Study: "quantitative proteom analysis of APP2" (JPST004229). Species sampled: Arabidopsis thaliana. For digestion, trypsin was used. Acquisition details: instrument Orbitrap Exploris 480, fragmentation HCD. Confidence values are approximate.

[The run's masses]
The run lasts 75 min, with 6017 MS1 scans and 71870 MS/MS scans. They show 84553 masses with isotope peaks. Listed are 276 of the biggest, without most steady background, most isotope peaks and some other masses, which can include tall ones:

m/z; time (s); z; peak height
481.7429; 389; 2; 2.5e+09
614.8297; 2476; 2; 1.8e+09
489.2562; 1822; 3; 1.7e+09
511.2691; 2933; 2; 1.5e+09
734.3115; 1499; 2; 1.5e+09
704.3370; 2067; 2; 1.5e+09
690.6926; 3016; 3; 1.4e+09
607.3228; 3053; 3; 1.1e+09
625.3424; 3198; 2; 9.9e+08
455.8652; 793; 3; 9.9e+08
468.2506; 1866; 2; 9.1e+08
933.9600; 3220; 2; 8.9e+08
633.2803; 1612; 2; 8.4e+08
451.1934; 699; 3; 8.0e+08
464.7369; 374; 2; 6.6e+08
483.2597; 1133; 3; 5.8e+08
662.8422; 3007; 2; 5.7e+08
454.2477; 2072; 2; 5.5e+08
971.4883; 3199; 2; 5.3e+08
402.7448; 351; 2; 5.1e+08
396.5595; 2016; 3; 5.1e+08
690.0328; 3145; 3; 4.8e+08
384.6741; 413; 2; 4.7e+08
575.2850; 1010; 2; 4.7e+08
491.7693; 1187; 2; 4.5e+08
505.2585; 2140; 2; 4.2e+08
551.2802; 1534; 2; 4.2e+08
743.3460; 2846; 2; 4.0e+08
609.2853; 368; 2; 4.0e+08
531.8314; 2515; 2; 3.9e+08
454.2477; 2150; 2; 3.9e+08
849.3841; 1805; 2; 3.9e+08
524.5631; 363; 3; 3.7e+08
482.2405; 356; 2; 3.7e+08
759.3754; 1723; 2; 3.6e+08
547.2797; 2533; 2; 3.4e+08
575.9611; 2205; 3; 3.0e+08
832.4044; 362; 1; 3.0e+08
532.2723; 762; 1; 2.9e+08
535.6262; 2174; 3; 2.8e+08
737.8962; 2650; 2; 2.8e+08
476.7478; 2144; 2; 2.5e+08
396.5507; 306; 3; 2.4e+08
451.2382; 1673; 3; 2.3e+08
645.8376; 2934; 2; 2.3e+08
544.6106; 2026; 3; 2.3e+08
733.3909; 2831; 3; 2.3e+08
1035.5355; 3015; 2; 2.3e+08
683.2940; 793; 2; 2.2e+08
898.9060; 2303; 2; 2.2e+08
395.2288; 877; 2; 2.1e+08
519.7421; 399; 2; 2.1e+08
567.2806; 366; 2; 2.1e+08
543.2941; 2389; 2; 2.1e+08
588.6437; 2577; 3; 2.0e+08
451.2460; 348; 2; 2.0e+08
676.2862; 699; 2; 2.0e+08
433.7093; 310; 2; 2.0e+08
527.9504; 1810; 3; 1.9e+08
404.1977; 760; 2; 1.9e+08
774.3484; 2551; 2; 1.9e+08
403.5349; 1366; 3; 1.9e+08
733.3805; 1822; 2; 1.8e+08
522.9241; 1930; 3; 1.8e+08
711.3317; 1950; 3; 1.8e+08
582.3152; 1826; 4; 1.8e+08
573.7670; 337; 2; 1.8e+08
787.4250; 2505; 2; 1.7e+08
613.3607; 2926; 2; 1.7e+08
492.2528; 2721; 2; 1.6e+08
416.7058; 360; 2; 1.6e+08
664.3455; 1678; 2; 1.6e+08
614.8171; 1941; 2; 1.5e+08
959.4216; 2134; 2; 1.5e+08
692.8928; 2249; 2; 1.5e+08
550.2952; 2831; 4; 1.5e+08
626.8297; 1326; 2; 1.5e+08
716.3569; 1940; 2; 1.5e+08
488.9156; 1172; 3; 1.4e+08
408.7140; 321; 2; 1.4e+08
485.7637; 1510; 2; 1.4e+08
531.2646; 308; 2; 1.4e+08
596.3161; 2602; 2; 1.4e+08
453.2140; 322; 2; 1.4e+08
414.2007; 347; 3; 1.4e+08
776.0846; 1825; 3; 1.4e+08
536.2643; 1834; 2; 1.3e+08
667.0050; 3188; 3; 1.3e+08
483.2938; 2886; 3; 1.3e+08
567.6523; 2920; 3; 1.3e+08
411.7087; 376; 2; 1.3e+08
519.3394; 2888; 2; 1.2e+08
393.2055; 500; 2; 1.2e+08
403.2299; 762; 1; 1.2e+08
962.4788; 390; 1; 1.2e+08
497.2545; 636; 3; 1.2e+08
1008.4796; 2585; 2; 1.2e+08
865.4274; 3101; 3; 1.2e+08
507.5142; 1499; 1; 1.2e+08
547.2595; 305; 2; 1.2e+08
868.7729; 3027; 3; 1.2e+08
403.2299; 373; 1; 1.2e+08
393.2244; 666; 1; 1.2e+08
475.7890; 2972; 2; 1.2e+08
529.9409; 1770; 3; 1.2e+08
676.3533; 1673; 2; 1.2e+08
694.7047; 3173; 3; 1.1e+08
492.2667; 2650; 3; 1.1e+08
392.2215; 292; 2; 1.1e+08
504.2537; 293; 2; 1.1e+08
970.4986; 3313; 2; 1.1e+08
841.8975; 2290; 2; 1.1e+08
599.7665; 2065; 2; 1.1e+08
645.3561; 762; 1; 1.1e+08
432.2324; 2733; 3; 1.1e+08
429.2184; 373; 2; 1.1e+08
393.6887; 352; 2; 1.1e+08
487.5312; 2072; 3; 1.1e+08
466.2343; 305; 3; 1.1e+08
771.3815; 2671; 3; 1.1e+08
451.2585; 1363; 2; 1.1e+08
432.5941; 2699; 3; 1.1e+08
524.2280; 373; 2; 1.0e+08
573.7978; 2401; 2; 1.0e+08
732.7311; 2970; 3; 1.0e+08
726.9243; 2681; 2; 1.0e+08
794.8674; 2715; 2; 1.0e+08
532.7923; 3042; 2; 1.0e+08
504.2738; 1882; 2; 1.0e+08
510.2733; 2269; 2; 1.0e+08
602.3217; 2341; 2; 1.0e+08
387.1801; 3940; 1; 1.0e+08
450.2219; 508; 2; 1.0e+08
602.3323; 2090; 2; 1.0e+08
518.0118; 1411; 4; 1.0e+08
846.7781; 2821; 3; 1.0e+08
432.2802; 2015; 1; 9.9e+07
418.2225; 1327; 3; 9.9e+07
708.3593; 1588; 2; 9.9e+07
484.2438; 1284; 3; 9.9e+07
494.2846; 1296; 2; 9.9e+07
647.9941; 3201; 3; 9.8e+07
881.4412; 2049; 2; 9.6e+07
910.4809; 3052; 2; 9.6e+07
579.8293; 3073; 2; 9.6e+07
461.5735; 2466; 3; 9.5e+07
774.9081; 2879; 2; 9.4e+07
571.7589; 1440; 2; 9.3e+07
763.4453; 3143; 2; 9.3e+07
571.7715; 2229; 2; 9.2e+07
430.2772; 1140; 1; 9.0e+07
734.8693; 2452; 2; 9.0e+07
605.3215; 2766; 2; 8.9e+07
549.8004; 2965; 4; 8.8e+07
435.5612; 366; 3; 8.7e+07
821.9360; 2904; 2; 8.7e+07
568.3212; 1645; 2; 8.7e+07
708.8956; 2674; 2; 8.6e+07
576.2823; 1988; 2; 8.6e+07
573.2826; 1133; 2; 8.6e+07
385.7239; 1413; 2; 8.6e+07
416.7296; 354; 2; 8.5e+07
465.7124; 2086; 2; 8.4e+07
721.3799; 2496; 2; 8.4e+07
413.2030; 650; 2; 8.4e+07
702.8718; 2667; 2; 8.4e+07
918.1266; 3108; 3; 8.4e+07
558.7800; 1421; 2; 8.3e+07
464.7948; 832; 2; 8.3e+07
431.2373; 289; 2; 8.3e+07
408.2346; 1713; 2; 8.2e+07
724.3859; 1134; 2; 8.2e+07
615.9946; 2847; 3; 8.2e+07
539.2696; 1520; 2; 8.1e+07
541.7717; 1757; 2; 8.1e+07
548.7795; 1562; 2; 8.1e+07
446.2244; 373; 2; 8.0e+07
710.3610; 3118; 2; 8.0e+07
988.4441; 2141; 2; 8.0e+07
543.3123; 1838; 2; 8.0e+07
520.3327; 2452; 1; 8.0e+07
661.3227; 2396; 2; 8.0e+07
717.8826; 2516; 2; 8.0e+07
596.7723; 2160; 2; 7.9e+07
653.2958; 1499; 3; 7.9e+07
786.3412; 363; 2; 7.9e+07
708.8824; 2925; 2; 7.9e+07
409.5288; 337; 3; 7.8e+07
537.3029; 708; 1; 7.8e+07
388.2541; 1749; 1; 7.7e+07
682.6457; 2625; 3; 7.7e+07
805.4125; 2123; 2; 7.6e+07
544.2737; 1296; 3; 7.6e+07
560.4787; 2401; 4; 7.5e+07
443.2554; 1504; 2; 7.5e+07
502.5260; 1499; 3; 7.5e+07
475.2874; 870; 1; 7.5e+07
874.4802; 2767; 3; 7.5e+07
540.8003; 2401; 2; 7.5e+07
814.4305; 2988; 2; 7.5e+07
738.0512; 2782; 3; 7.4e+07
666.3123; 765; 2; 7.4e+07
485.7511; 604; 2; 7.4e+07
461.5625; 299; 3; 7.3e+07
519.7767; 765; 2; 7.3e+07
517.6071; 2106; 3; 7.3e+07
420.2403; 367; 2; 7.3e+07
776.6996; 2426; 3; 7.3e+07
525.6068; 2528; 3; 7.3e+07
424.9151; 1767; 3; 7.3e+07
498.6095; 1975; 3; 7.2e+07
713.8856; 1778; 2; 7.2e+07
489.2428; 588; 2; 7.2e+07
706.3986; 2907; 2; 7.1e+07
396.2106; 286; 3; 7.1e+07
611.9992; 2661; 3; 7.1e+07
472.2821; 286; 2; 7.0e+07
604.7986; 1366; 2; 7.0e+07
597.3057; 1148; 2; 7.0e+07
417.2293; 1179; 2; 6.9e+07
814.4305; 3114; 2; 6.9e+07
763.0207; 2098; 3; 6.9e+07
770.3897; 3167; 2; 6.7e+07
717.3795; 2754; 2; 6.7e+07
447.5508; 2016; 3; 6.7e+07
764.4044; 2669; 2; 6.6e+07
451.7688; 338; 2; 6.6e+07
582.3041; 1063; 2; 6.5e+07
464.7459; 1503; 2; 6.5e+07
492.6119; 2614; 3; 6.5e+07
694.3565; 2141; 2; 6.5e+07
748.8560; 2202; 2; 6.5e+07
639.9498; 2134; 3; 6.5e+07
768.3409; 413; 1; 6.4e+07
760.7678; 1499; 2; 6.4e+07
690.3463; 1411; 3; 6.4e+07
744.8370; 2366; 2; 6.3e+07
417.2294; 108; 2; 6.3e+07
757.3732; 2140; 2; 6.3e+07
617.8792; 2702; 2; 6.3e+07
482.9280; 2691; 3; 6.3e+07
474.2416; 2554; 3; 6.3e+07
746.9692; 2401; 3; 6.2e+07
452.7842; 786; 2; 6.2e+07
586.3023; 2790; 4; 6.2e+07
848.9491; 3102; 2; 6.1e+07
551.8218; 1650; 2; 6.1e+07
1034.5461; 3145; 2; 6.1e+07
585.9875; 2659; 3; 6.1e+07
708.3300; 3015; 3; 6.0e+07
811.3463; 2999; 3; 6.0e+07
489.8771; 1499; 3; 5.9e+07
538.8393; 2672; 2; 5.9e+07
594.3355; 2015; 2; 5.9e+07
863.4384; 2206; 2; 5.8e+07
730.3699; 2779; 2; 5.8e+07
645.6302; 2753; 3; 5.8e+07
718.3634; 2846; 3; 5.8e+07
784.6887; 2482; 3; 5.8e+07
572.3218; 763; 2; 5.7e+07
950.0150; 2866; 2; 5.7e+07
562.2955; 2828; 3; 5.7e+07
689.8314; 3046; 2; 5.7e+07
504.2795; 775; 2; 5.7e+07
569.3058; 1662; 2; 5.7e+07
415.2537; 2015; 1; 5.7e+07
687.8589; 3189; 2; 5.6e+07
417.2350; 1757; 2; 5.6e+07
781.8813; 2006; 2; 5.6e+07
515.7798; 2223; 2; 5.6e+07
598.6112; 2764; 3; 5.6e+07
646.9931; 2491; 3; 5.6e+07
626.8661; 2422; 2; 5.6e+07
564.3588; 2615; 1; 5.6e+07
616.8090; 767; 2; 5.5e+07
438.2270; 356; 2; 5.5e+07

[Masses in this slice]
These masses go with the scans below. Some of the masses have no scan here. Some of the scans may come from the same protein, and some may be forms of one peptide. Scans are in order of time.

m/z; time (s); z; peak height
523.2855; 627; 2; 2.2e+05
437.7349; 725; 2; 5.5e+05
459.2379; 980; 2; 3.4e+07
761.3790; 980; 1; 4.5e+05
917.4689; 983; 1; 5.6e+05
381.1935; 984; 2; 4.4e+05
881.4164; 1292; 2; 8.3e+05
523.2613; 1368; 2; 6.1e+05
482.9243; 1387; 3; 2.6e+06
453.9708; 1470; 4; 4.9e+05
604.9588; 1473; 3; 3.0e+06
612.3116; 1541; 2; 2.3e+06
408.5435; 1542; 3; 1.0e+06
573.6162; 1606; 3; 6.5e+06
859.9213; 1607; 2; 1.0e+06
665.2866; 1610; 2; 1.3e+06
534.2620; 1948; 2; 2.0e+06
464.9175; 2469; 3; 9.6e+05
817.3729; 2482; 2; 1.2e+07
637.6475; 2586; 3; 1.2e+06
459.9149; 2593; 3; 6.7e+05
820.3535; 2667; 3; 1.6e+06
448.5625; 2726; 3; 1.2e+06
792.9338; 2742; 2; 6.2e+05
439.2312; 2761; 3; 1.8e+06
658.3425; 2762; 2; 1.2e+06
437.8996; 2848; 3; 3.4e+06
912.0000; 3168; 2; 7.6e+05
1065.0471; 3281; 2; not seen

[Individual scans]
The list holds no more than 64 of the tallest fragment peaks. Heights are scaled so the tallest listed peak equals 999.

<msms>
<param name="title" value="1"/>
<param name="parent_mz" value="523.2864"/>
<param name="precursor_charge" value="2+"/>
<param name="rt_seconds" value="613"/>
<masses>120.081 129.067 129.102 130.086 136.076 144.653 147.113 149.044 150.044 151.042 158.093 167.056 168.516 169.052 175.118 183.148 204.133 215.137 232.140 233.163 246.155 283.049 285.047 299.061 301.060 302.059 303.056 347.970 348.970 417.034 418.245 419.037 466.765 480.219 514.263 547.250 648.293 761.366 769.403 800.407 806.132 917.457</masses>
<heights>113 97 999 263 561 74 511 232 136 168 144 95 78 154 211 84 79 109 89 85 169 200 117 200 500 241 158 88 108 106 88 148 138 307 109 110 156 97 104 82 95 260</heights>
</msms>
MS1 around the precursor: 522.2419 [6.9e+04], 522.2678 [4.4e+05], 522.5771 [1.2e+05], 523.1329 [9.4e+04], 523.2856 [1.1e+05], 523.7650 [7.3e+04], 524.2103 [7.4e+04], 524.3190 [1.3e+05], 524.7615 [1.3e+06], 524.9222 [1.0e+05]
Suggested sequence: KGVLTGEDAR
Est. probability: 99%
Lower-ranked matches: none close
Ions assigned: 175.118: y1 +R | 246.155: y2 +A | 547.250: y5 +GED | 648.293: y6 +T | 761.366: y7 +L | 917.457: y9 +GV | 800.407: b8 | 158.093: y1-NH3

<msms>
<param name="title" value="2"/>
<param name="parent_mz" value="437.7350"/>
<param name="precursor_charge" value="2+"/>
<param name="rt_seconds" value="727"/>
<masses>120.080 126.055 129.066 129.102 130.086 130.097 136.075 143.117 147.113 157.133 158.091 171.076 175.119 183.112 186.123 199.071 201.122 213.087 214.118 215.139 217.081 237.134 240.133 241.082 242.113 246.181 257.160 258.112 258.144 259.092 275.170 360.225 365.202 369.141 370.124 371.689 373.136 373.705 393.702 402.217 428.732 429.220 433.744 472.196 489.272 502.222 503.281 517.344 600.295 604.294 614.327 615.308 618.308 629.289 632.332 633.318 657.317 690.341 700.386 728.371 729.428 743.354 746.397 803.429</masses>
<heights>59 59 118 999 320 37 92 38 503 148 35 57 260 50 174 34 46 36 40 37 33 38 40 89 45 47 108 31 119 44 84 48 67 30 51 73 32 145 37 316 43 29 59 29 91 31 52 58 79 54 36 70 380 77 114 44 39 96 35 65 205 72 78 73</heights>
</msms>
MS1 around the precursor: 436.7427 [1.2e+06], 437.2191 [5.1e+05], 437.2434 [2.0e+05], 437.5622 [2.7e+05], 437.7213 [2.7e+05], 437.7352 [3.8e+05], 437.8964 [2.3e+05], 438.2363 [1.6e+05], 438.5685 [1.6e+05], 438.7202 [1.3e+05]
Suggested sequence: AGKEENVK
Est. probability: 99%
Lower-ranked matches: none close
Ions assigned: 147.113: y1 +K | 246.181: y2 +V | 360.225: y3 +N | 489.272: y4 +E | 618.308: y5 +E | 746.397: y6 +K | 373.705: y6++ | 803.429: y7 +G | 402.217: y7++ | 129.066: b2 +AG | 257.160: b3 +K | 629.289: b6 +EEN | 129.102: y1-H2O | 130.086: y1-NH3 | 600.295: y5-H2O | 393.702: y7-NH3++ | 240.133: b3-NH3 | 428.732: p-H2O++ | 429.220: p-NH3++ | 373.136: internal-EEN

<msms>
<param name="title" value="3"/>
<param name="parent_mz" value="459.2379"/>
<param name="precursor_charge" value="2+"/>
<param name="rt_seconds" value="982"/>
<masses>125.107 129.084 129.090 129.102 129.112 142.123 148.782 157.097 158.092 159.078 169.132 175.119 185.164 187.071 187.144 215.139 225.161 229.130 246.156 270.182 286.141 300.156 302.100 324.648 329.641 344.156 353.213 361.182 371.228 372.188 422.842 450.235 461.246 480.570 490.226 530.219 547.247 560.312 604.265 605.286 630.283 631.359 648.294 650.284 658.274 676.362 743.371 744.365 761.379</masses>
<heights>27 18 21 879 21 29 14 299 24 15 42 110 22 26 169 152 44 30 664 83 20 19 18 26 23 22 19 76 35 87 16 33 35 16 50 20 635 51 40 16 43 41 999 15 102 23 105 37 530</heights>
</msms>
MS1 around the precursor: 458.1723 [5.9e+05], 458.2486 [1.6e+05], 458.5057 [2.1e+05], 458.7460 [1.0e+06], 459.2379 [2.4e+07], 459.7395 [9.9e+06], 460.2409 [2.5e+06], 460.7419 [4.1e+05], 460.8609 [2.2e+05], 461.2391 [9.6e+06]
Compared with scan 1, this peptide measures about 128.10 Da lighter. Shared peaks include that scan's y1, y2, y5, y6 and y7.
Suggested sequence: GVLTGEDAR
Est. probability: 99%
Lower-ranked matches: none close
Ions assigned: 175.119: y1 +R | 246.156: y2 +A | 361.182: y3 +D | 490.226: y4 +E | 547.247: y5 +G | 648.294: y6 +T | 324.648: y6++ | 761.379: y7 +L | 157.097: b2 +GV | 270.182: b3 +L | 371.228: b4 +T | 158.092: y1-NH3 | 229.130: y2-NH3 | 344.156: y3-NH3 | 530.219: y5-NH3 | 630.283: y6-H2O | 372.188: y7-H2O++ | 129.102: a2 | 450.235: p-H2O++ | 159.078: internal-TG | 187.071: internal-GE | 187.144: internal-LT-CO | 215.139: internal-LT | 302.100: internal-GED | 129.112: imm R

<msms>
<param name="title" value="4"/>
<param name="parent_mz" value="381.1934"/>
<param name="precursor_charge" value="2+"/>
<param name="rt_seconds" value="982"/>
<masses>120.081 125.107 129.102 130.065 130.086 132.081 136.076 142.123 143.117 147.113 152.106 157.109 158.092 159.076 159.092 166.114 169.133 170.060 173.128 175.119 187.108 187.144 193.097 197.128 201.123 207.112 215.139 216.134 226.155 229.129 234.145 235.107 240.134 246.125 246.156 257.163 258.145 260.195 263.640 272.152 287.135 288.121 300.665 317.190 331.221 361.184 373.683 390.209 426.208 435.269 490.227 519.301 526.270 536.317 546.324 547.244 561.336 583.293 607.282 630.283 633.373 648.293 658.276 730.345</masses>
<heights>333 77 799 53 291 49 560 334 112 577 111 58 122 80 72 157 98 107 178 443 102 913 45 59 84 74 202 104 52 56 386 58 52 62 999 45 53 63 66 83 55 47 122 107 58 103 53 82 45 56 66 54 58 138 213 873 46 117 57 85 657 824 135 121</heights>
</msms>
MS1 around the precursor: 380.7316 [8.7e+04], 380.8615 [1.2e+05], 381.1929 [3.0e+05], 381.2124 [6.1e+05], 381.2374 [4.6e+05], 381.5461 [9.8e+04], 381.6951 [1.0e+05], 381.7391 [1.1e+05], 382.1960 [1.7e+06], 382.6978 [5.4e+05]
Relative to scan 3, this peptide measures about 156.09 Da lighter. The peaks in common include scan 3's y1, y2, y3, y4, y5 and y6. Moved by the same mass: scan 3's b4 to 215.139 (b2 here).
Suggested sequence: LTGEDAR
Est. probability: 99%
Lower-ranked matches: none close
Ions assigned: 175.119: y1 +R | 246.156: y2 +A | 361.184: y3 +D | 490.227: y4 +E | 547.244: y5 +G | 648.293: y6 +T | 215.139: b2 +LT | 157.109: y1-H2O | 158.092: y1-NH3 | 229.129: y2-NH3 | 630.283: y6-H2O | 197.128: b2-H2O | 187.144: a2 | 288.121: internal-TGE

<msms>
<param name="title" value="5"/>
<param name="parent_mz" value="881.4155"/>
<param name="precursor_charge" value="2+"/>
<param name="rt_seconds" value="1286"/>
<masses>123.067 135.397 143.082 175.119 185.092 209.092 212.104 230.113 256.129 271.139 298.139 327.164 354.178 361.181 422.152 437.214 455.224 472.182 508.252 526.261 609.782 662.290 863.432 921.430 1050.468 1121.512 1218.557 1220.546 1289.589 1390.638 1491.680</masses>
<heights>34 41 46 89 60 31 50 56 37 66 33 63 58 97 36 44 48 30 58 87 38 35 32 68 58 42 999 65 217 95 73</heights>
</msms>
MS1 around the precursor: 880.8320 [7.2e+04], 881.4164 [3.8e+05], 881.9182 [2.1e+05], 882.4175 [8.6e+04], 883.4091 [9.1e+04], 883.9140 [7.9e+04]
Suggested sequence: AAQTTAPAESTASVDADR
Est. probability: 99%
Lower-ranked matches: none close
Ions assigned: 175.119: y1 +R | 361.181: y3 +AD | 921.430: y9 | 1050.468: y10 +E | 1121.512: y11 +A | 1218.557: y12 +P | 609.782: y12++ | 1289.589: y13 +A | 1390.638: y14 +T | 1491.680: y15 +T | 143.082: b2 +AA | 271.139: b3 +Q | 354.178: b4-H2O | 455.224: b5-H2O | 526.261: b6-H2O | 212.104: internal-QT-H2O | 230.113: internal-QT | 298.139: internal-PAE

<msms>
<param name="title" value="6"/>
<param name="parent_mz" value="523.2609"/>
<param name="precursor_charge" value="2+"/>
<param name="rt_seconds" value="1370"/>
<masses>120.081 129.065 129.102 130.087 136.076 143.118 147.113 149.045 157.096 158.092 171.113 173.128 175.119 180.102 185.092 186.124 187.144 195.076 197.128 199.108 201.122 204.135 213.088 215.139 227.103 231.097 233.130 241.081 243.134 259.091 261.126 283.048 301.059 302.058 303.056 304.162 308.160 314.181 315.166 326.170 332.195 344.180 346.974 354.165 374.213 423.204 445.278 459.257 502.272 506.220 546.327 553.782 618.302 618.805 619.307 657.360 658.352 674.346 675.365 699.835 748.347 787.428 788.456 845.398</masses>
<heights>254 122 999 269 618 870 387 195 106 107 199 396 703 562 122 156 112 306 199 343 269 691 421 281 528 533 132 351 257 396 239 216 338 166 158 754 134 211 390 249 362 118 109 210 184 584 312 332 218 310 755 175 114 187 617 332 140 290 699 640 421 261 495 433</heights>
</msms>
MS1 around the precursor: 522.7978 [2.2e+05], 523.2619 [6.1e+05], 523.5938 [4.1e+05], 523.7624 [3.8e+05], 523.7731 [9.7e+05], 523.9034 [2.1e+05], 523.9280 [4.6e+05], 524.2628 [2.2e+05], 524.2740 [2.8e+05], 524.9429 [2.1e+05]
Suggested sequence: LSPEISDER
Est. probability: 99%
Lower-ranked matches: none close
Ions assigned: 175.119: y1 +R | 304.162: y2 +E | 506.220: y4 +SD | 619.307: y5 +I | 748.347: y6 +E | 845.398: y7 +P | 423.204: y7++ | 201.122: b2 +LS | 158.092: y1-NH3 | 173.128: a2
Probably mixed in: EELETLQGK (2+, m/z 523.77): 147.113: y1 | 204.135: y2 | 259.091: b2 | 332.195: y3 | 445.278: y4 | 546.327: y5 | 675.365: y6 | 788.456: y7

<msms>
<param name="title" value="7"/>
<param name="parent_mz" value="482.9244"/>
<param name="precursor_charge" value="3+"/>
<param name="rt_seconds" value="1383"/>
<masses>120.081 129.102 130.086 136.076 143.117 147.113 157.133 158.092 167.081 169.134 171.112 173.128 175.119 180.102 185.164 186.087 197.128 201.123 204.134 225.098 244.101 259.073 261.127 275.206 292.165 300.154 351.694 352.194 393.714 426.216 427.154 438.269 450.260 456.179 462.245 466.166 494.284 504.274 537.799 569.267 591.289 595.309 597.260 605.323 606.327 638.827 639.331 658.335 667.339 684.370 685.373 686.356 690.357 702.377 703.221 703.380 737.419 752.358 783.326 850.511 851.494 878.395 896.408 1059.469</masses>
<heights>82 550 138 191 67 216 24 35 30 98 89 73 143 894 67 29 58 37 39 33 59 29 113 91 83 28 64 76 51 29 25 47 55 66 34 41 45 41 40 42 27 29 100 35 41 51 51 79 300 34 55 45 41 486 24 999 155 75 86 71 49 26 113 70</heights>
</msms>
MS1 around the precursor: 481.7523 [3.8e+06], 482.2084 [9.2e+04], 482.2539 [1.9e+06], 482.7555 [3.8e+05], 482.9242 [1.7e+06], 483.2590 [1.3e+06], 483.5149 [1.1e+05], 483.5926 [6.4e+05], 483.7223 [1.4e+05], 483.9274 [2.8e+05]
Suggested sequence: IGSDSHIGEIYKK
Est. probability: 99%
Lower-ranked matches: none close
Ions assigned: 147.113: y1 +K | 275.206: y2 +K | 438.269: y3 +Y | 737.419: y6 +GEI | 850.511: y7 +I | 494.284: y8++ +H | 537.799: y9++ +S | 595.309: y10++ +D | 638.827: y11++ +S | 667.339: y12++ +G | 171.112: b2 +IG | 597.260: b6 | 896.408: b9 +IGE | 129.102: y1-H2O | 130.086: y1-NH3 | 658.335: y12-H2O++ | 878.395: b9-H2O | 143.117: a2 | 569.267: a6 | 300.154: internal-IGE | 427.154: internal-SDSH | 136.076: imm Y | 639.331: y11++ isotope

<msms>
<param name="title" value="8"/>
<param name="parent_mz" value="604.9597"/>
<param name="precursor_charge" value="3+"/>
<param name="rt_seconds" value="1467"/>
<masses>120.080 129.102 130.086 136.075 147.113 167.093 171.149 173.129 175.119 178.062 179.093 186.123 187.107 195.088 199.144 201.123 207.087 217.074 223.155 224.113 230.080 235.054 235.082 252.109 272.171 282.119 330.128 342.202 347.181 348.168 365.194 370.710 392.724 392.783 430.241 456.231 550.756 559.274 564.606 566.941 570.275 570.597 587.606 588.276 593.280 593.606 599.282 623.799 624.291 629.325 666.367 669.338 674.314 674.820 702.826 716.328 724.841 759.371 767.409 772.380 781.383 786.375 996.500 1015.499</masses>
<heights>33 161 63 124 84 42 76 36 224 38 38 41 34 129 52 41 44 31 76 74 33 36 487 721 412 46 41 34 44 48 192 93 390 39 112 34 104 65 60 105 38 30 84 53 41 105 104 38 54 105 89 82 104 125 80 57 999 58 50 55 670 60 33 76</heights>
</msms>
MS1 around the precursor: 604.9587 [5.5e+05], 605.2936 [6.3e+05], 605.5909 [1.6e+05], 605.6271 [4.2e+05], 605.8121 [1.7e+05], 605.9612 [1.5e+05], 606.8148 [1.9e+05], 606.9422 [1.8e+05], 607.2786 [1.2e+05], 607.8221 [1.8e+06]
Suggested sequence: NHITTEW[Dioxidation]DTPRPSAR
Est. probability: 85%
Lower-ranked matches: none close
Ions assigned: 175.119: y1 +R | 430.241: y4 +PSA | 342.202: y6++ +PR | 392.724: y7++ +T | 559.274: y9++ +W[Dioxidation]D | 623.799: y10++ +E | 674.314: y11++ +T | 724.841: y12++ +T | 781.383: y13++ +I | 566.941: y14+++ +H | 252.109: b2 +NH | 365.194: b3 +I | 666.367: y6-NH3 | 767.409: y7-NH3 | 550.756: y9-NH3++ | 716.328: y12-NH3++ | 772.380: y13-H2O++ | 235.082: b2-NH3 | 347.181: b3-H2O | 348.168: b3-NH3 | 224.113: a2 | 599.282: p-NH3+++ | 674.820: y11++ isotope

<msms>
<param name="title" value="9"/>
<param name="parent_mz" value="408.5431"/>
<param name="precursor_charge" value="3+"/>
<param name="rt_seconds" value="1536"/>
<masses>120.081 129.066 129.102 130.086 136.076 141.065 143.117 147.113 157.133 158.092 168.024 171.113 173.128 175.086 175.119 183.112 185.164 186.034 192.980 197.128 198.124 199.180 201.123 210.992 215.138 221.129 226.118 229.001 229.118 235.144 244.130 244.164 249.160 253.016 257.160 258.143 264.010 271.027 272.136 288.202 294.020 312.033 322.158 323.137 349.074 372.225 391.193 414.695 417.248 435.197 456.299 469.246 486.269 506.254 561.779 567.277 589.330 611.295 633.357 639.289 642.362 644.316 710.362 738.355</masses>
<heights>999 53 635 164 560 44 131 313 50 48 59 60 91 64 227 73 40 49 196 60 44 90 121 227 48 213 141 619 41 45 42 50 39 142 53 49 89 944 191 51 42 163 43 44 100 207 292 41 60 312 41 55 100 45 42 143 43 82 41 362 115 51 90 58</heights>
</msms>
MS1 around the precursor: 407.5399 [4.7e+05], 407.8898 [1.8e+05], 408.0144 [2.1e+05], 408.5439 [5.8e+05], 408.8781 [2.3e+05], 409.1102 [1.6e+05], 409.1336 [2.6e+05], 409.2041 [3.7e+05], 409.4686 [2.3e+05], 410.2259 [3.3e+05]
Suggested sequence: RDYFGVNPQK
Est. probability: 99%
Lower-ranked matches: none close
Ions assigned: 147.113: y1 +K | 372.225: y3 +PQ | 486.269: y4 +N | 642.362: y6 +GV | 272.136: b2 +RD | 435.197: b3 +Y | 639.289: b5 +FG | 738.355: b6 +V | 129.102: y1-H2O | 130.086: y1-NH3 | 257.160: y2-H2O | 258.143: y2-NH3 | 469.246: y4-NH3 | 611.295: a5 | 710.362: a6 | 120.081: imm F | 136.076: imm Y

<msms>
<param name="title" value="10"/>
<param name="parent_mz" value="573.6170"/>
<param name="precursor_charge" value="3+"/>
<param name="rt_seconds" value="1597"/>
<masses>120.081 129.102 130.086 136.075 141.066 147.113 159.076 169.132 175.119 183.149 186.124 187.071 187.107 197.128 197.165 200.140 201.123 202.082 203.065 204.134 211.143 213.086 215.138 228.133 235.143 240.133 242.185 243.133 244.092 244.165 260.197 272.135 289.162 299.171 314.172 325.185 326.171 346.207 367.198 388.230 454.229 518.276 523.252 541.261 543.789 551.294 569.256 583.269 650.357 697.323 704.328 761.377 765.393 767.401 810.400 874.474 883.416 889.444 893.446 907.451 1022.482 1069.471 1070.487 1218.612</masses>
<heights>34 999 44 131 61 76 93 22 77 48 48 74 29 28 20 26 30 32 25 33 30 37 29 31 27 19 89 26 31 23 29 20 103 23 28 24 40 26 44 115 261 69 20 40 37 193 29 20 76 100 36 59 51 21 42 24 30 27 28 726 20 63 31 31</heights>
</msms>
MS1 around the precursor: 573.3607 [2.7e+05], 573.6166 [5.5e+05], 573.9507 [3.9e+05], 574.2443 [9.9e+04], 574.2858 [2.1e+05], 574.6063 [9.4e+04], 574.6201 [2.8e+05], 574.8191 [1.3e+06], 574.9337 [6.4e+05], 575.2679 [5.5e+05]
Suggested sequence: GEEGKPVEGADVYVGGR
Est. probability: 99%
Lower-ranked matches: none close
Ions assigned: 175.119: y1 +R | 289.162: y3 +GG | 388.230: y4 +V | 551.294: y5 +Y | 650.357: y6 +V | 765.393: y7 +D | 893.446: y9 +GA | 1022.482: y10 +E | 1218.612: y12 +PV | 187.071: b2 +GE | 883.416: b9 | 1069.471: b11 +AD | 272.135: y3-NH3 | 159.076: a2 | 244.092: internal-GAD | 326.171: internal-PVE | 454.229: internal-PVEGA | 569.256: internal-PVEGAD | 136.075: imm Y

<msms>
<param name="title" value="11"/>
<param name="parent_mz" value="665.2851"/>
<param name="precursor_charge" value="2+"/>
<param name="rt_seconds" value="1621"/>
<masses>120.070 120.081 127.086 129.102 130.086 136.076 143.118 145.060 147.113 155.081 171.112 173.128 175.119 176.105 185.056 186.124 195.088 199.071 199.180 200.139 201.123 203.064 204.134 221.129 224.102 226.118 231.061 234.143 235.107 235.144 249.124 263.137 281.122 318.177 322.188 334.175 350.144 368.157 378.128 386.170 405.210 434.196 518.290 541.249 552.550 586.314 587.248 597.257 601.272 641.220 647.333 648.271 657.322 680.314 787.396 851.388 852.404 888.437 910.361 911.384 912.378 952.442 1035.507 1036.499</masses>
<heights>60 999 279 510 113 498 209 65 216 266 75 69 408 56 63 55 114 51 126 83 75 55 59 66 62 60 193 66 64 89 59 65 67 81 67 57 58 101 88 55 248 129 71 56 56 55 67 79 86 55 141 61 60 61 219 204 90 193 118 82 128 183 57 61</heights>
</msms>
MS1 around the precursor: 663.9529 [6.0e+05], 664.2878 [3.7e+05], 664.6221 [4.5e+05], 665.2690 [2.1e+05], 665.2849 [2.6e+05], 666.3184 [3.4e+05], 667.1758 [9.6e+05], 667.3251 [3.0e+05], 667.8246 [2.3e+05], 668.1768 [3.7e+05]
Suggested sequence: DDFTGM[Oxidation]ELSGNK
Est. probability: 99%
Lower-ranked matches: none close
Ions assigned: 147.113: y1 +K | 318.177: y3 +GN | 405.210: y4 +S | 518.290: y5 +L | 647.333: y6 +E | 851.388: y8 +GM[Oxidation] | 952.442: y9 +T | 231.061: b2 +DD | 378.128: b3 +F | 129.102: y1-H2O | 130.086: y1-NH3 | 787.396: y8-CH4SO | 888.437: y9-CH4SO | 1035.507: y10-CH4SO | 541.249: y10-H2O++ | 203.064: a2 | 120.081: imm F

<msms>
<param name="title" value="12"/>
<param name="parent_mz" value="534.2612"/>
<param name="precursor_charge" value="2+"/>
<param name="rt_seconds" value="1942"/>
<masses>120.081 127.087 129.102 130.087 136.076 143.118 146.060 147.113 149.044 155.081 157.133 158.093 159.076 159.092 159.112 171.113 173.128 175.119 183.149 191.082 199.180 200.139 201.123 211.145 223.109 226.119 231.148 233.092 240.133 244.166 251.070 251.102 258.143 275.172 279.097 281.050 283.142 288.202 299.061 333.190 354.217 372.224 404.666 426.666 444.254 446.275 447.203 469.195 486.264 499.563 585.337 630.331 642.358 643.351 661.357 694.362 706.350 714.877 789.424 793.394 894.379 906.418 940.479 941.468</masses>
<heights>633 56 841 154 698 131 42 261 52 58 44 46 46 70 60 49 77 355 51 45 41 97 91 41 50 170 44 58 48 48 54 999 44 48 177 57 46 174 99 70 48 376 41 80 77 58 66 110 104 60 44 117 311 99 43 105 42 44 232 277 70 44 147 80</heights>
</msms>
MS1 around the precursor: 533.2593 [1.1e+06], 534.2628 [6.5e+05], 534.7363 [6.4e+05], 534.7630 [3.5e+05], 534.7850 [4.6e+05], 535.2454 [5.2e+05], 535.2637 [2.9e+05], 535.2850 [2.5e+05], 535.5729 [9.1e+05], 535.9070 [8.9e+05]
Compared with scan 9, this peptide measures about 156.10 Da lighter. Recurring here: scan 9's y1, y3, y4 and y6. Moved by the same mass: scan 9's b3 to 279.097 (b2 here).
Suggested sequence: DYFGVNPQK
Est. probability: 99%
Lower-ranked matches: none close
Ions assigned: 147.113: y1 +K | 275.172: y2 +Q | 372.224: y3 +P | 486.264: y4 +N | 585.337: y5 +V | 642.358: y6 +G | 789.424: y7 +F | 279.097: b2 +DY | 129.102: y1-H2O | 130.087: y1-NH3 | 258.143: y2-NH3 | 251.102: a2 | 226.119: internal-PQ | 120.081: imm F | 136.076: imm Y

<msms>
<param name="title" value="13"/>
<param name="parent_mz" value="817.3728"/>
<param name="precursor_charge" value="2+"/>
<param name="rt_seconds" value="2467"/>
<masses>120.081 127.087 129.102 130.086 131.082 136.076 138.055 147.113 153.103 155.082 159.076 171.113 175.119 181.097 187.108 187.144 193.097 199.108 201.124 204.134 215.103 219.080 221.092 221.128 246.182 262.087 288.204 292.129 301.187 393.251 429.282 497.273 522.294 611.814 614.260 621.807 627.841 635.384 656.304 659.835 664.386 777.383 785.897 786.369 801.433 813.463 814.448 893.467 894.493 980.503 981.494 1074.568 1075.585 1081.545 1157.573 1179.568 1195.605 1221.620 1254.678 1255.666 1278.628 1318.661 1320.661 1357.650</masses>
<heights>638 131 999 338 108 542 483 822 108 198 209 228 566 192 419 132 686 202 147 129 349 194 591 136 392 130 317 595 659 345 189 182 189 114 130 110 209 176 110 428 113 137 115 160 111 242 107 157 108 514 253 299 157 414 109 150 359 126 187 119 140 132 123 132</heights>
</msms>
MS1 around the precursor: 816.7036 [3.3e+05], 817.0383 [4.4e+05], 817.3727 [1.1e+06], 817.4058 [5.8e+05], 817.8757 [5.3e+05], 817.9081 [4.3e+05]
Suggested sequence: GYAM[Oxidation]NTSEELEFVK
Est. probability: 99%
Lower-ranked matches: none close
Ions assigned: 147.113: y1 +K | 246.182: y2 +V | 393.251: y3 +F | 522.294: y4 +E | 635.384: y5 +L | 893.467: y7 +EE | 980.503: y8 +S | 1081.545: y9 +T | 1195.605: y10 +N | 221.092: b2 +GY | 292.129: b3 +A | 129.102: y1-H2O | 130.086: y1-NH3 | 1278.628: y11-CH4SO | 193.097: a2 | 120.081: imm F | 136.076: imm Y

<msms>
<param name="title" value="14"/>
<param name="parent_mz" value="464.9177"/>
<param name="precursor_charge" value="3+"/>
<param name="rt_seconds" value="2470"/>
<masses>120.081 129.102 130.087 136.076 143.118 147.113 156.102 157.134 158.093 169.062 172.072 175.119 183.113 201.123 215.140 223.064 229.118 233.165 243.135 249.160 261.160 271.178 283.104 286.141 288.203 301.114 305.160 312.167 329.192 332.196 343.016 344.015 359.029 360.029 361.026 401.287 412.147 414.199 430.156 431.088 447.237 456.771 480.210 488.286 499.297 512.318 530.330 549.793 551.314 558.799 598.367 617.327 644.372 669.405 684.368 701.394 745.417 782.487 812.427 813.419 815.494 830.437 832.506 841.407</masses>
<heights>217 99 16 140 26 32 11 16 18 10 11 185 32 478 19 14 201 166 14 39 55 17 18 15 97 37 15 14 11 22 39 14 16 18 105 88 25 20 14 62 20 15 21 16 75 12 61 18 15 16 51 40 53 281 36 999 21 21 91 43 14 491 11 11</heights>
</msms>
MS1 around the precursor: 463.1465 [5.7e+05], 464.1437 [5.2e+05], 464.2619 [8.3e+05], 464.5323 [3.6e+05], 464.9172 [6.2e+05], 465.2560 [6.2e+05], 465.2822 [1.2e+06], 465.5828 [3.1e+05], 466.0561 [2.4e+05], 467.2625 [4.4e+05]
Suggested sequence: YIEEIKEALER
Est. probability: 85%
Lower-ranked matches: none close
Ions assigned: 175.119: y1 +R | 488.286: y4 +ALE | 617.327: y5 +E | 745.417: y6 +K | 558.799: y9++ +EEI | 158.093: y1-NH3 | 549.793: y9-H2O++ | 249.160: a2 | 136.076: imm Y

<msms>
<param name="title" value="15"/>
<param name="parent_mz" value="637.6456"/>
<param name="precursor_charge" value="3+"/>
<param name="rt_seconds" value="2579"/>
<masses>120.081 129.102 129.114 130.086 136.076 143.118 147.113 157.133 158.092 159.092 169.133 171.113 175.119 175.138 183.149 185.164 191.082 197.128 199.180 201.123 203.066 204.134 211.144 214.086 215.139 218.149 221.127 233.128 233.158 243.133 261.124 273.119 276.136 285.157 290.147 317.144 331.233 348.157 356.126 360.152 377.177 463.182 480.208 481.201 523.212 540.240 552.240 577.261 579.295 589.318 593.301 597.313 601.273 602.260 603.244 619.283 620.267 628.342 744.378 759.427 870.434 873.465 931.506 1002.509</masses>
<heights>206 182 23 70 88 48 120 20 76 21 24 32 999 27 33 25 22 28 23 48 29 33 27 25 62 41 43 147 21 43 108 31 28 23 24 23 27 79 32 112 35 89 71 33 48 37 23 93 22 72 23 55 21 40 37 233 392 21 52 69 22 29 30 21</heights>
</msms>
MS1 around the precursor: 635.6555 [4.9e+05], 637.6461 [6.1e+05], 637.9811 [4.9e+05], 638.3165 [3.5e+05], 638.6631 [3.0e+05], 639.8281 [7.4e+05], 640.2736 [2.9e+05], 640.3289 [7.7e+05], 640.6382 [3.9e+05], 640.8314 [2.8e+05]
Suggested sequence: EPM[Oxidation]KLFM[Oxidation]ENGIEELAK
Est. probability: 90%
Lower-ranked matches: none close
Ions assigned: 147.113: y1 +K | 218.149: y2 +A | 331.233: y3 +L | 589.318: y5 +EE | 759.427: y7 +GI | 873.465: y8 +N | 1002.509: y9 +E | 129.102: y1-H2O | 130.086: y1-NH3 | 201.123: y2-NH3 | 356.126: b3-H2O | 744.378: b6-H2O | 120.081: imm F

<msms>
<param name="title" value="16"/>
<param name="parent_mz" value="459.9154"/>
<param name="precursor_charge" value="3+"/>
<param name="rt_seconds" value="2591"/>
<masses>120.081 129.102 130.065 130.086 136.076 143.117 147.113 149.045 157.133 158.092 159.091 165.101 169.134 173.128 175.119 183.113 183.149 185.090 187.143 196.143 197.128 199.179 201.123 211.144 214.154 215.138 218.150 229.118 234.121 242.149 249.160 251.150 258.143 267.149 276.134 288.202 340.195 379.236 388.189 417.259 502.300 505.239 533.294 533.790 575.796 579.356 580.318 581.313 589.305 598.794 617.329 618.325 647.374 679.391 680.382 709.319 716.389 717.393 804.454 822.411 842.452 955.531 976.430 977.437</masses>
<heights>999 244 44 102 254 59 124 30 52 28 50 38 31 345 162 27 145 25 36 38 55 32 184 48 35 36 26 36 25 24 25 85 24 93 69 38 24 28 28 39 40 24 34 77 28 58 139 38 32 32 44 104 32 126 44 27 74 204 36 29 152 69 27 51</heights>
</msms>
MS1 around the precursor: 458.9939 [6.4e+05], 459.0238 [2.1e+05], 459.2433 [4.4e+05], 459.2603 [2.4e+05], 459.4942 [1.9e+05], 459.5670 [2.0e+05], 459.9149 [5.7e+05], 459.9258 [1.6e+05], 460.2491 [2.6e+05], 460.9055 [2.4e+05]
Suggested sequence: FFQLYVYKNR
Est. probability: 95%
Lower-ranked matches: none close
Ions assigned: 175.119: y1 +R | 417.259: y3 +KN | 580.318: y4 +Y | 679.391: y5 +V | 340.195: y5++ | 842.452: y6 +Y | 955.531: y7 +L | 158.092: y1-NH3 | 533.790: y8-NH3++ | 267.149: a2 | 214.154: internal-QL-CO | 242.149: internal-QL | 276.134: internal-FQ | 120.081: imm F | 136.076: imm Y

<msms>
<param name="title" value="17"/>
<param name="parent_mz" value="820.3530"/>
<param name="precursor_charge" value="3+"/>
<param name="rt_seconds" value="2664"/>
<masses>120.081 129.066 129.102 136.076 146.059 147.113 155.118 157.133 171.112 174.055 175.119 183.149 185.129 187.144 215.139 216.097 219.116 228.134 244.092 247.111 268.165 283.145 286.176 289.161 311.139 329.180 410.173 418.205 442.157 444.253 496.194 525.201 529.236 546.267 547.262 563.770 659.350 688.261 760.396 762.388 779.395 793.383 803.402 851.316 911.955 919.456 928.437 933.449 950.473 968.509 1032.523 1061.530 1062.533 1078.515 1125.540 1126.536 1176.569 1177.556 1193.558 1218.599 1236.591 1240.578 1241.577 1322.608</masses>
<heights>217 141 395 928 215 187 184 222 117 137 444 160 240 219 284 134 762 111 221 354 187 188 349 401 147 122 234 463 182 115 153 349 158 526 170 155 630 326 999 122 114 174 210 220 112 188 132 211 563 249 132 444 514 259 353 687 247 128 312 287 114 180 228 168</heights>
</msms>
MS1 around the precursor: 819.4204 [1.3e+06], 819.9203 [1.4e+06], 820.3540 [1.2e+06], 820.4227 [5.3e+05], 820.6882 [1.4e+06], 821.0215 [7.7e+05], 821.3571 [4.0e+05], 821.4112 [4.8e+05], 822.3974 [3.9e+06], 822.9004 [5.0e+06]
Suggested sequence: M[Oxidation]VYDYYASGAEDQW[Trp->Kynurenin]TLQENR
Est. probability: 90%
Lower-ranked matches: none close
Ions assigned: 175.119: y1 +R | 289.161: y2 +N | 418.205: y3 +E | 546.267: y4 +Q | 659.350: y5 +L | 760.396: y6 +T | 950.473: y7 +W[Trp->Kynurenin] | 1078.515: y8 +Q | 1193.558: y9 +D | 1322.608: y10 +E | 247.111: b2 +M[Oxidation]V | 410.173: b3 +Y | 525.201: b4 +D | 688.261: b5 +Y | 851.316: b6 +Y | 529.236: y4-NH3 | 933.449: y7-NH3 | 219.116: a2 | 129.066: internal-GA | 187.144: internal-TL-CO | 215.139: internal-TL | 216.097: internal-ASG | 244.092: internal-DQ | 442.157: internal-YDY | 136.076: imm Y

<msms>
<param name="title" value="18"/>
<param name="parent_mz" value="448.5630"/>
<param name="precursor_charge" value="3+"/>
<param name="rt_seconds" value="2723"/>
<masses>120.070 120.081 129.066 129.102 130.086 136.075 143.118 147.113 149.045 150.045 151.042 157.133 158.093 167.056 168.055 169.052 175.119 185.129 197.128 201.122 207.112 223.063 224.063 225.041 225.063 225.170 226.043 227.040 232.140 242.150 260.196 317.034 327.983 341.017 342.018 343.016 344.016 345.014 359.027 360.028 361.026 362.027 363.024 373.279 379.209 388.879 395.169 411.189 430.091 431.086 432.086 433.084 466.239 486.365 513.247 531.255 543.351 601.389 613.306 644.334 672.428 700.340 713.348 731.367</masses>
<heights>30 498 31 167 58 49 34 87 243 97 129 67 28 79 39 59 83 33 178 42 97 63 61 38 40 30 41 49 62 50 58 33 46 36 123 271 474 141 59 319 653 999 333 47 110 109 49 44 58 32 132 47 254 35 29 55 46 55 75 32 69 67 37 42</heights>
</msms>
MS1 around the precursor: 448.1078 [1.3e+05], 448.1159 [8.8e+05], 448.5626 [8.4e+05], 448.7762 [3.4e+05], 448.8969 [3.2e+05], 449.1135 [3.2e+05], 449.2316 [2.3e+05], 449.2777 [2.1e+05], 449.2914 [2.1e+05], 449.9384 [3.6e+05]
Suggested sequence: KPW[Dioxidation]SLSFSFGR
Est. probability: 70%
Lower-ranked matches: none close
Ions assigned: 175.119: y1 +R | 232.140: y2 +G | 379.209: y3 +F | 466.239: y4 +S | 613.306: y5 +F | 700.340: y6 +S | 531.255: b4 | 644.334: b5 +L | 731.367: b6 +S | 158.093: y1-NH3 | 513.247: b4-H2O | 120.081: imm F

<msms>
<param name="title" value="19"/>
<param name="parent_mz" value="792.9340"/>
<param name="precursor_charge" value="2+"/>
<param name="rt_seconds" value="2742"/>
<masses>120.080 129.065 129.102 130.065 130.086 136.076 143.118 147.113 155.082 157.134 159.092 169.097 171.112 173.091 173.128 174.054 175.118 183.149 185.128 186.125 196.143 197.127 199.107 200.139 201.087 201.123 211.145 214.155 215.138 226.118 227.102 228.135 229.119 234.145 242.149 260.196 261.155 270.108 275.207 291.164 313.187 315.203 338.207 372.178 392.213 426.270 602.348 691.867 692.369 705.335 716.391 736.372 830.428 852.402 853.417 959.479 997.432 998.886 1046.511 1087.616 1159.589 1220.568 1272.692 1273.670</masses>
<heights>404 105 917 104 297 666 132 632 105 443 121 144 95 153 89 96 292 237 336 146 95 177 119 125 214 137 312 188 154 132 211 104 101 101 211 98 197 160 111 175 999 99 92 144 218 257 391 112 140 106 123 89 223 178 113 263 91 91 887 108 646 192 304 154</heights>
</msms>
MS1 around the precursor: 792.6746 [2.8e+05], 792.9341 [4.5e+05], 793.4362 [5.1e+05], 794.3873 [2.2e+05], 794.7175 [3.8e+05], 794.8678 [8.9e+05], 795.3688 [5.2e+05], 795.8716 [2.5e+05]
Suggested sequence: AIQILSENNPLTGSK
Est. probability: 99%
Lower-ranked matches: none close
Ions assigned: 147.113: y1 +K | 234.145: y2 +S | 291.164: y3 +G | 392.213: y4 +T | 602.348: y6 +PL | 716.391: y7 +N | 830.428: y8 +N | 959.479: y9 +E | 1046.511: y10 +S | 1159.589: y11 +L | 1272.692: y12 +I | 185.128: b2 +AI | 313.187: b3 +Q | 426.270: b4 +I | 129.102: y1-H2O | 130.086: y1-NH3 | 691.867: y13-H2O++ | 157.134: a2 | 173.128: internal-LS-CO | 183.149: internal-PL-CO | 197.127: internal-LT-H2O | 201.123: internal-LS | 211.145: internal-PL | 214.155: internal-IQ-CO | 215.138: internal-LT | 242.149: internal-IQ | 692.369: y13-H2O++ isotope

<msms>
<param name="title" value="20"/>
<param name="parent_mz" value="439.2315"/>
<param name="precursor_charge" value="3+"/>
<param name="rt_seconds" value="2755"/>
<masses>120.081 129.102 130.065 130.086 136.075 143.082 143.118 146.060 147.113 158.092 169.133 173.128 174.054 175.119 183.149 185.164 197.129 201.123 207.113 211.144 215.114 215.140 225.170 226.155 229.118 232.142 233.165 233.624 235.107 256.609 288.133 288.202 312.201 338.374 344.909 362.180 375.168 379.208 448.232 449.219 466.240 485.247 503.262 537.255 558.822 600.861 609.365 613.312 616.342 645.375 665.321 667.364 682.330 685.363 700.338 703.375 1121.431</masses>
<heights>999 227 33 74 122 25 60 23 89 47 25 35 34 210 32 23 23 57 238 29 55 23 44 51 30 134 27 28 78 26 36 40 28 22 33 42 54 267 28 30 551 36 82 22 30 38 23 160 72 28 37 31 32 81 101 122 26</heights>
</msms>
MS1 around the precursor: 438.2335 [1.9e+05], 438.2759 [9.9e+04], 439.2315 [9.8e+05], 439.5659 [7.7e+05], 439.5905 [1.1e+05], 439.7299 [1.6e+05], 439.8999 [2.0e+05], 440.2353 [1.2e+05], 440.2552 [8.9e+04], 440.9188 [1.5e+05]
Suggested sequence: KPW[Trp->Kynurenin]SLSFSFGR
Est. probability: 90%
Lower-ranked matches: none close
Ions assigned: 175.119: y1 +R | 232.142: y2 +G | 379.208: y3 +F | 466.240: y4 +S | 233.624: y4++ | 613.312: y5 +F | 700.338: y6 +S | 226.155: b2 +KP | 503.262: b4 +W[Trp->Kynurenin]S | 616.342: b5 +L | 703.375: b6 +S | 158.092: y1-NH3 | 215.114: y2-NH3 | 362.180: y3-NH3 | 448.232: y4-H2O | 449.219: y4-NH3 | 682.330: y6-H2O | 537.255: y9-NH3++ | 485.247: b4-H2O | 685.363: b6-H2O | 173.128: internal-SL-CO | 201.123: internal-SL | 207.113: internal-SF-CO | 235.107: internal-SF | 288.133: internal-PW[Trp->Kynurenin] | 375.168: internal-PW[Trp->Kynurenin]S | 120.081: imm F

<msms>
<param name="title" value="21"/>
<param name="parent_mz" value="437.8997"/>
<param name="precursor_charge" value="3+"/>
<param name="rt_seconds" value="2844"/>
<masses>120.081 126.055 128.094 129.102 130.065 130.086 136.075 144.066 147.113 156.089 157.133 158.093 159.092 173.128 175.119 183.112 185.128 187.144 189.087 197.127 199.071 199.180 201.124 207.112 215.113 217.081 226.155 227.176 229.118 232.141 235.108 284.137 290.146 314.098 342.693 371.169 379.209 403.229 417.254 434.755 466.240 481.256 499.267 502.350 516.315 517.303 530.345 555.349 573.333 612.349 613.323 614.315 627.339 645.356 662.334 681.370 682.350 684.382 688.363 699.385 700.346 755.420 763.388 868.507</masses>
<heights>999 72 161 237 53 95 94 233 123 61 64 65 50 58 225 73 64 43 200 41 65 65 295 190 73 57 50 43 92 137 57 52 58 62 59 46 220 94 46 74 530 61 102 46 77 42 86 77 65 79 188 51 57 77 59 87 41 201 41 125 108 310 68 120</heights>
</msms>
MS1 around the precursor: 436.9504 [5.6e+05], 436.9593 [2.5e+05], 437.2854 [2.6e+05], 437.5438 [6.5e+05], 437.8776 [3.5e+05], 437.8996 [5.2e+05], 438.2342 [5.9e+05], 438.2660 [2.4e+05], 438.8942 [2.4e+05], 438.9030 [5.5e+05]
Relative to scan 20, this peptide measures about 4.00 Da lighter. The peaks in common include that scan's b2, y1, y2, y3, y4 and y6. Shifted by that mass: scan 20's b4 to 499.267, b5 to 612.349, b6 to 699.385.
Suggested sequence: KPWSLSFSFGR
Est. probability: 99%
Lower-ranked matches: none close
Ions assigned: 175.119: y1 +R | 232.141: y2 +G | 379.209: y3 +F | 466.240: y4 +S | 700.346: y6 +SF | 226.155: b2 +KP | 499.267: b4 +WS | 612.349: b5 +L | 699.385: b6 +S | 158.093: y1-NH3 | 215.113: y2-NH3 | 481.256: b4-H2O | 681.370: b6-H2O | 682.350: b6-NH3 | 371.169: internal-PWS | 120.081: imm F | 159.092: imm W

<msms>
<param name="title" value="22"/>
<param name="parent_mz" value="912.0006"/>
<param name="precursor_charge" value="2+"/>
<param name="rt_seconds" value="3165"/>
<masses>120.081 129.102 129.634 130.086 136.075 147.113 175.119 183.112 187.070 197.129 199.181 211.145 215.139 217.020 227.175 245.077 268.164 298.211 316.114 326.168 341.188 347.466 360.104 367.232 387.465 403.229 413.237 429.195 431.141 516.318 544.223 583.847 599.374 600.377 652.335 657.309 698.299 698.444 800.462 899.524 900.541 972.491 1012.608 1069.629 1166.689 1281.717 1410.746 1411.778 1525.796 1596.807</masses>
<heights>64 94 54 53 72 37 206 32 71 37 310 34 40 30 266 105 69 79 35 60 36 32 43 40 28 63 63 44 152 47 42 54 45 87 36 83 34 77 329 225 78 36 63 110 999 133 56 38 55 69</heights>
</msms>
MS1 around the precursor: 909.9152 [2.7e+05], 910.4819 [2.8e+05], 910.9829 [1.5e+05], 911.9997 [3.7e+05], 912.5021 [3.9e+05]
Suggested sequence: LLADEDPGLVGNLLVER
Est. probability: 99%
Lower-ranked matches: none close
Ions assigned: 175.119: y1 +R | 403.229: y3 +VE | 516.318: y4 +L | 800.462: y7 +GNL | 899.524: y8 +V | 1012.608: y9 +L | 1069.629: y10 +G | 1166.689: y11 +P | 583.847: y11++ | 1281.717: y12 +D | 1410.746: y13 +E | 1525.796: y14 +D | 1596.807: y15 +A | 227.175: b2 +LL | 298.211: b3 +A | 413.237: b4 +D | 657.309: b6 +ED | 199.181: a2 | 187.070: internal-AD | 245.077: internal-DE | 268.164: internal-PGL | 316.114: internal-ADE | 360.104: internal-DED | 367.232: internal-PGLV | 429.195: internal-LADE | 431.141: internal-ADED

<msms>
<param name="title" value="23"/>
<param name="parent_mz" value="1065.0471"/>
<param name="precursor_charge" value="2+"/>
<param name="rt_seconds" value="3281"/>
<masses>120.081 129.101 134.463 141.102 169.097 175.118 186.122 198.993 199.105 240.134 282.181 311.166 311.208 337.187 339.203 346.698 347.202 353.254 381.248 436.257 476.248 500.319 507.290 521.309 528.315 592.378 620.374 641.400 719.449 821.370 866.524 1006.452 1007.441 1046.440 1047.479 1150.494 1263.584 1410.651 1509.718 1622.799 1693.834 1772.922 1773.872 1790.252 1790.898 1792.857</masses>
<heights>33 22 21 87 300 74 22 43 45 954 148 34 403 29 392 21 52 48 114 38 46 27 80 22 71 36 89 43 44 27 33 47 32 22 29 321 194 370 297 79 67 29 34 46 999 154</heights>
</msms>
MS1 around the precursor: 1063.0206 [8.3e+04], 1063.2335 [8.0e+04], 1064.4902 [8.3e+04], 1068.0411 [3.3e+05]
Suggested sequence: PAAVPAIVFLSGGQSEEEATR
Est. probability: 99%
Lower-ranked matches: none close
Ions assigned: 175.118: y1 +R | 347.202: y3 +AT | 476.248: y4 +E | 821.370: y7 +SEE | 1006.452: y9 +GQ | 1150.494: y11 +SG | 1263.584: y12 +L | 1410.651: y13 +F | 1509.718: y14 +V | 1622.799: y15 +I | 1693.834: y16 +A | 1790.898: y17 +P | 169.097: b2 +PA | 240.134: b3 +A | 339.203: b4 +V | 436.257: b5 +P | 507.290: b6 +A | 620.374: b7 +I | 719.449: b8 +V | 866.524: b9 +F | 1046.440: y10-NH3 | 1773.872: y17-NH3 | 141.102: a2 | 311.208: a4 | 592.378: a7 | 282.181: internal-PAI | 381.248: internal-VPAI | 528.315: internal-PAIVF | 641.400: internal-PAIVFL | 120.081: imm F

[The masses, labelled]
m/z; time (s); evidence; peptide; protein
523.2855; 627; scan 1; KGVLTGEDAR; GLO1 (or a close relative)
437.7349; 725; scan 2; AGKEENVK; FBA8
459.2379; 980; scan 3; GVLTGEDAR; GLO1 (or a close relative)
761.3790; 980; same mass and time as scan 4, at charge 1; LTGEDAR; GLO1 (or a close relative)
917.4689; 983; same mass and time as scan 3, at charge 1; GVLTGEDAR; GLO1 (or a close relative)
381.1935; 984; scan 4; LTGEDAR; GLO1 (or a close relative)
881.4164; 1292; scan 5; AAQTTAPAESTASVDADR; NIR1
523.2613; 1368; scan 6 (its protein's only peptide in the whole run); LSPEISDER; VAMP714 (rests on one peptide)
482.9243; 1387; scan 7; IGSDSHIGEIYKK; NIR1
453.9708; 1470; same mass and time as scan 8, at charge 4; NHITTEW[Dioxidation]DTPRPSAR; GLO1
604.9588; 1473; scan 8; NHITTEW[Dioxidation]DTPRPSAR; GLO1
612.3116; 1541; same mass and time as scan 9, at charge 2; RDYFGVNPQK; NIR1
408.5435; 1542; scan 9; RDYFGVNPQK; NIR1
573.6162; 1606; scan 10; GEEGKPVEGADVYVGGR; NIR1
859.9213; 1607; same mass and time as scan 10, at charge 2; GEEGKPVEGADVYVGGR; NIR1
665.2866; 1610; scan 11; DDFTGM[Oxidation]ELSGNK; DCD
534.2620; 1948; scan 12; DYFGVNPQK; NIR1
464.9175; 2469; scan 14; YIEEIKEALER; PER42
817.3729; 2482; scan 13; GYAM[Oxidation]NTSEELEFVK; DCD
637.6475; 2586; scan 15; EPM[Oxidation]KLFM[Oxidation]ENGIEELAK; NIR1
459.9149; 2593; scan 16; FFQLYVYKNR; GLO1 (or a close relative)
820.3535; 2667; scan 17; M[Oxidation]VYDYYASGAEDQW[Trp->Kynurenin]TLQENR; GLO1 (or a close relative)
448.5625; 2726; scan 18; KPW[Dioxidation]SLSFSFGR (uncertain); FBA8 (or a close relative), if the peptide is right
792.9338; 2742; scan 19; AIQILSENNPLTGSK; PER42
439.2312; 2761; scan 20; KPW[Trp->Kynurenin]SLSFSFGR; FBA8 (or a close relative)
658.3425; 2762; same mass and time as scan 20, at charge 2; KPW[Trp->Kynurenin]SLSFSFGR; FBA8 (or a close relative)
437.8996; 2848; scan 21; KPWSLSFSFGR; FBA8 (or a close relative)
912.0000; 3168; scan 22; LLADEDPGLVGNLLVER; DCD
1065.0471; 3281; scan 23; PAAVPAIVFLSGGQSEEEATR; FBA8 (or a close relative)

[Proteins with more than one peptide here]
- Scans 1, 3, 4, 8, 16 and 17: 6 peptides of Glycolate oxidase 1 (GLO1, Q9LRR9). These scans cover residues 20-39, 125-134, 230-239 and 352-366 of its 367 residues. 5 of the peptides could also come from a close relative.
- Scans 2, 20, 21 and 23: 3 peptides of Fructose-bisphosphate aldolase 8, cytosolic (FBA8, Q9LF98). These scans cover residues 256-276, 288-298 and 309-316 of its 358 residues. 2 of the peptides could also come from a close relative. Scan 18 may belong here too.
- Scans 5, 7, 9, 10, 12 and 15: 6 peptides of Ferredoxin--nitrite reductase, chloroplastic (NIR1, Q39161). These scans cover residues 28-45, 78-93, 374-383 and 526-555 of its 586 residues.
- Scans 11, 13 and 22: 3 peptides of Bifunctional D-cysteine desulfhydrase/1-aminocyclopropane-1-carboxylate deaminase, mitochondrial (DCD, F4HYF3). These scans cover residues 82-93, 146-162 and 306-319 of its 401 residues.
- Scans 14 and 19: 2 peptides of Peroxidase 42 (PER42, Q9SB81). These scans cover residues 107-117 and 302-316 of its 330 residues.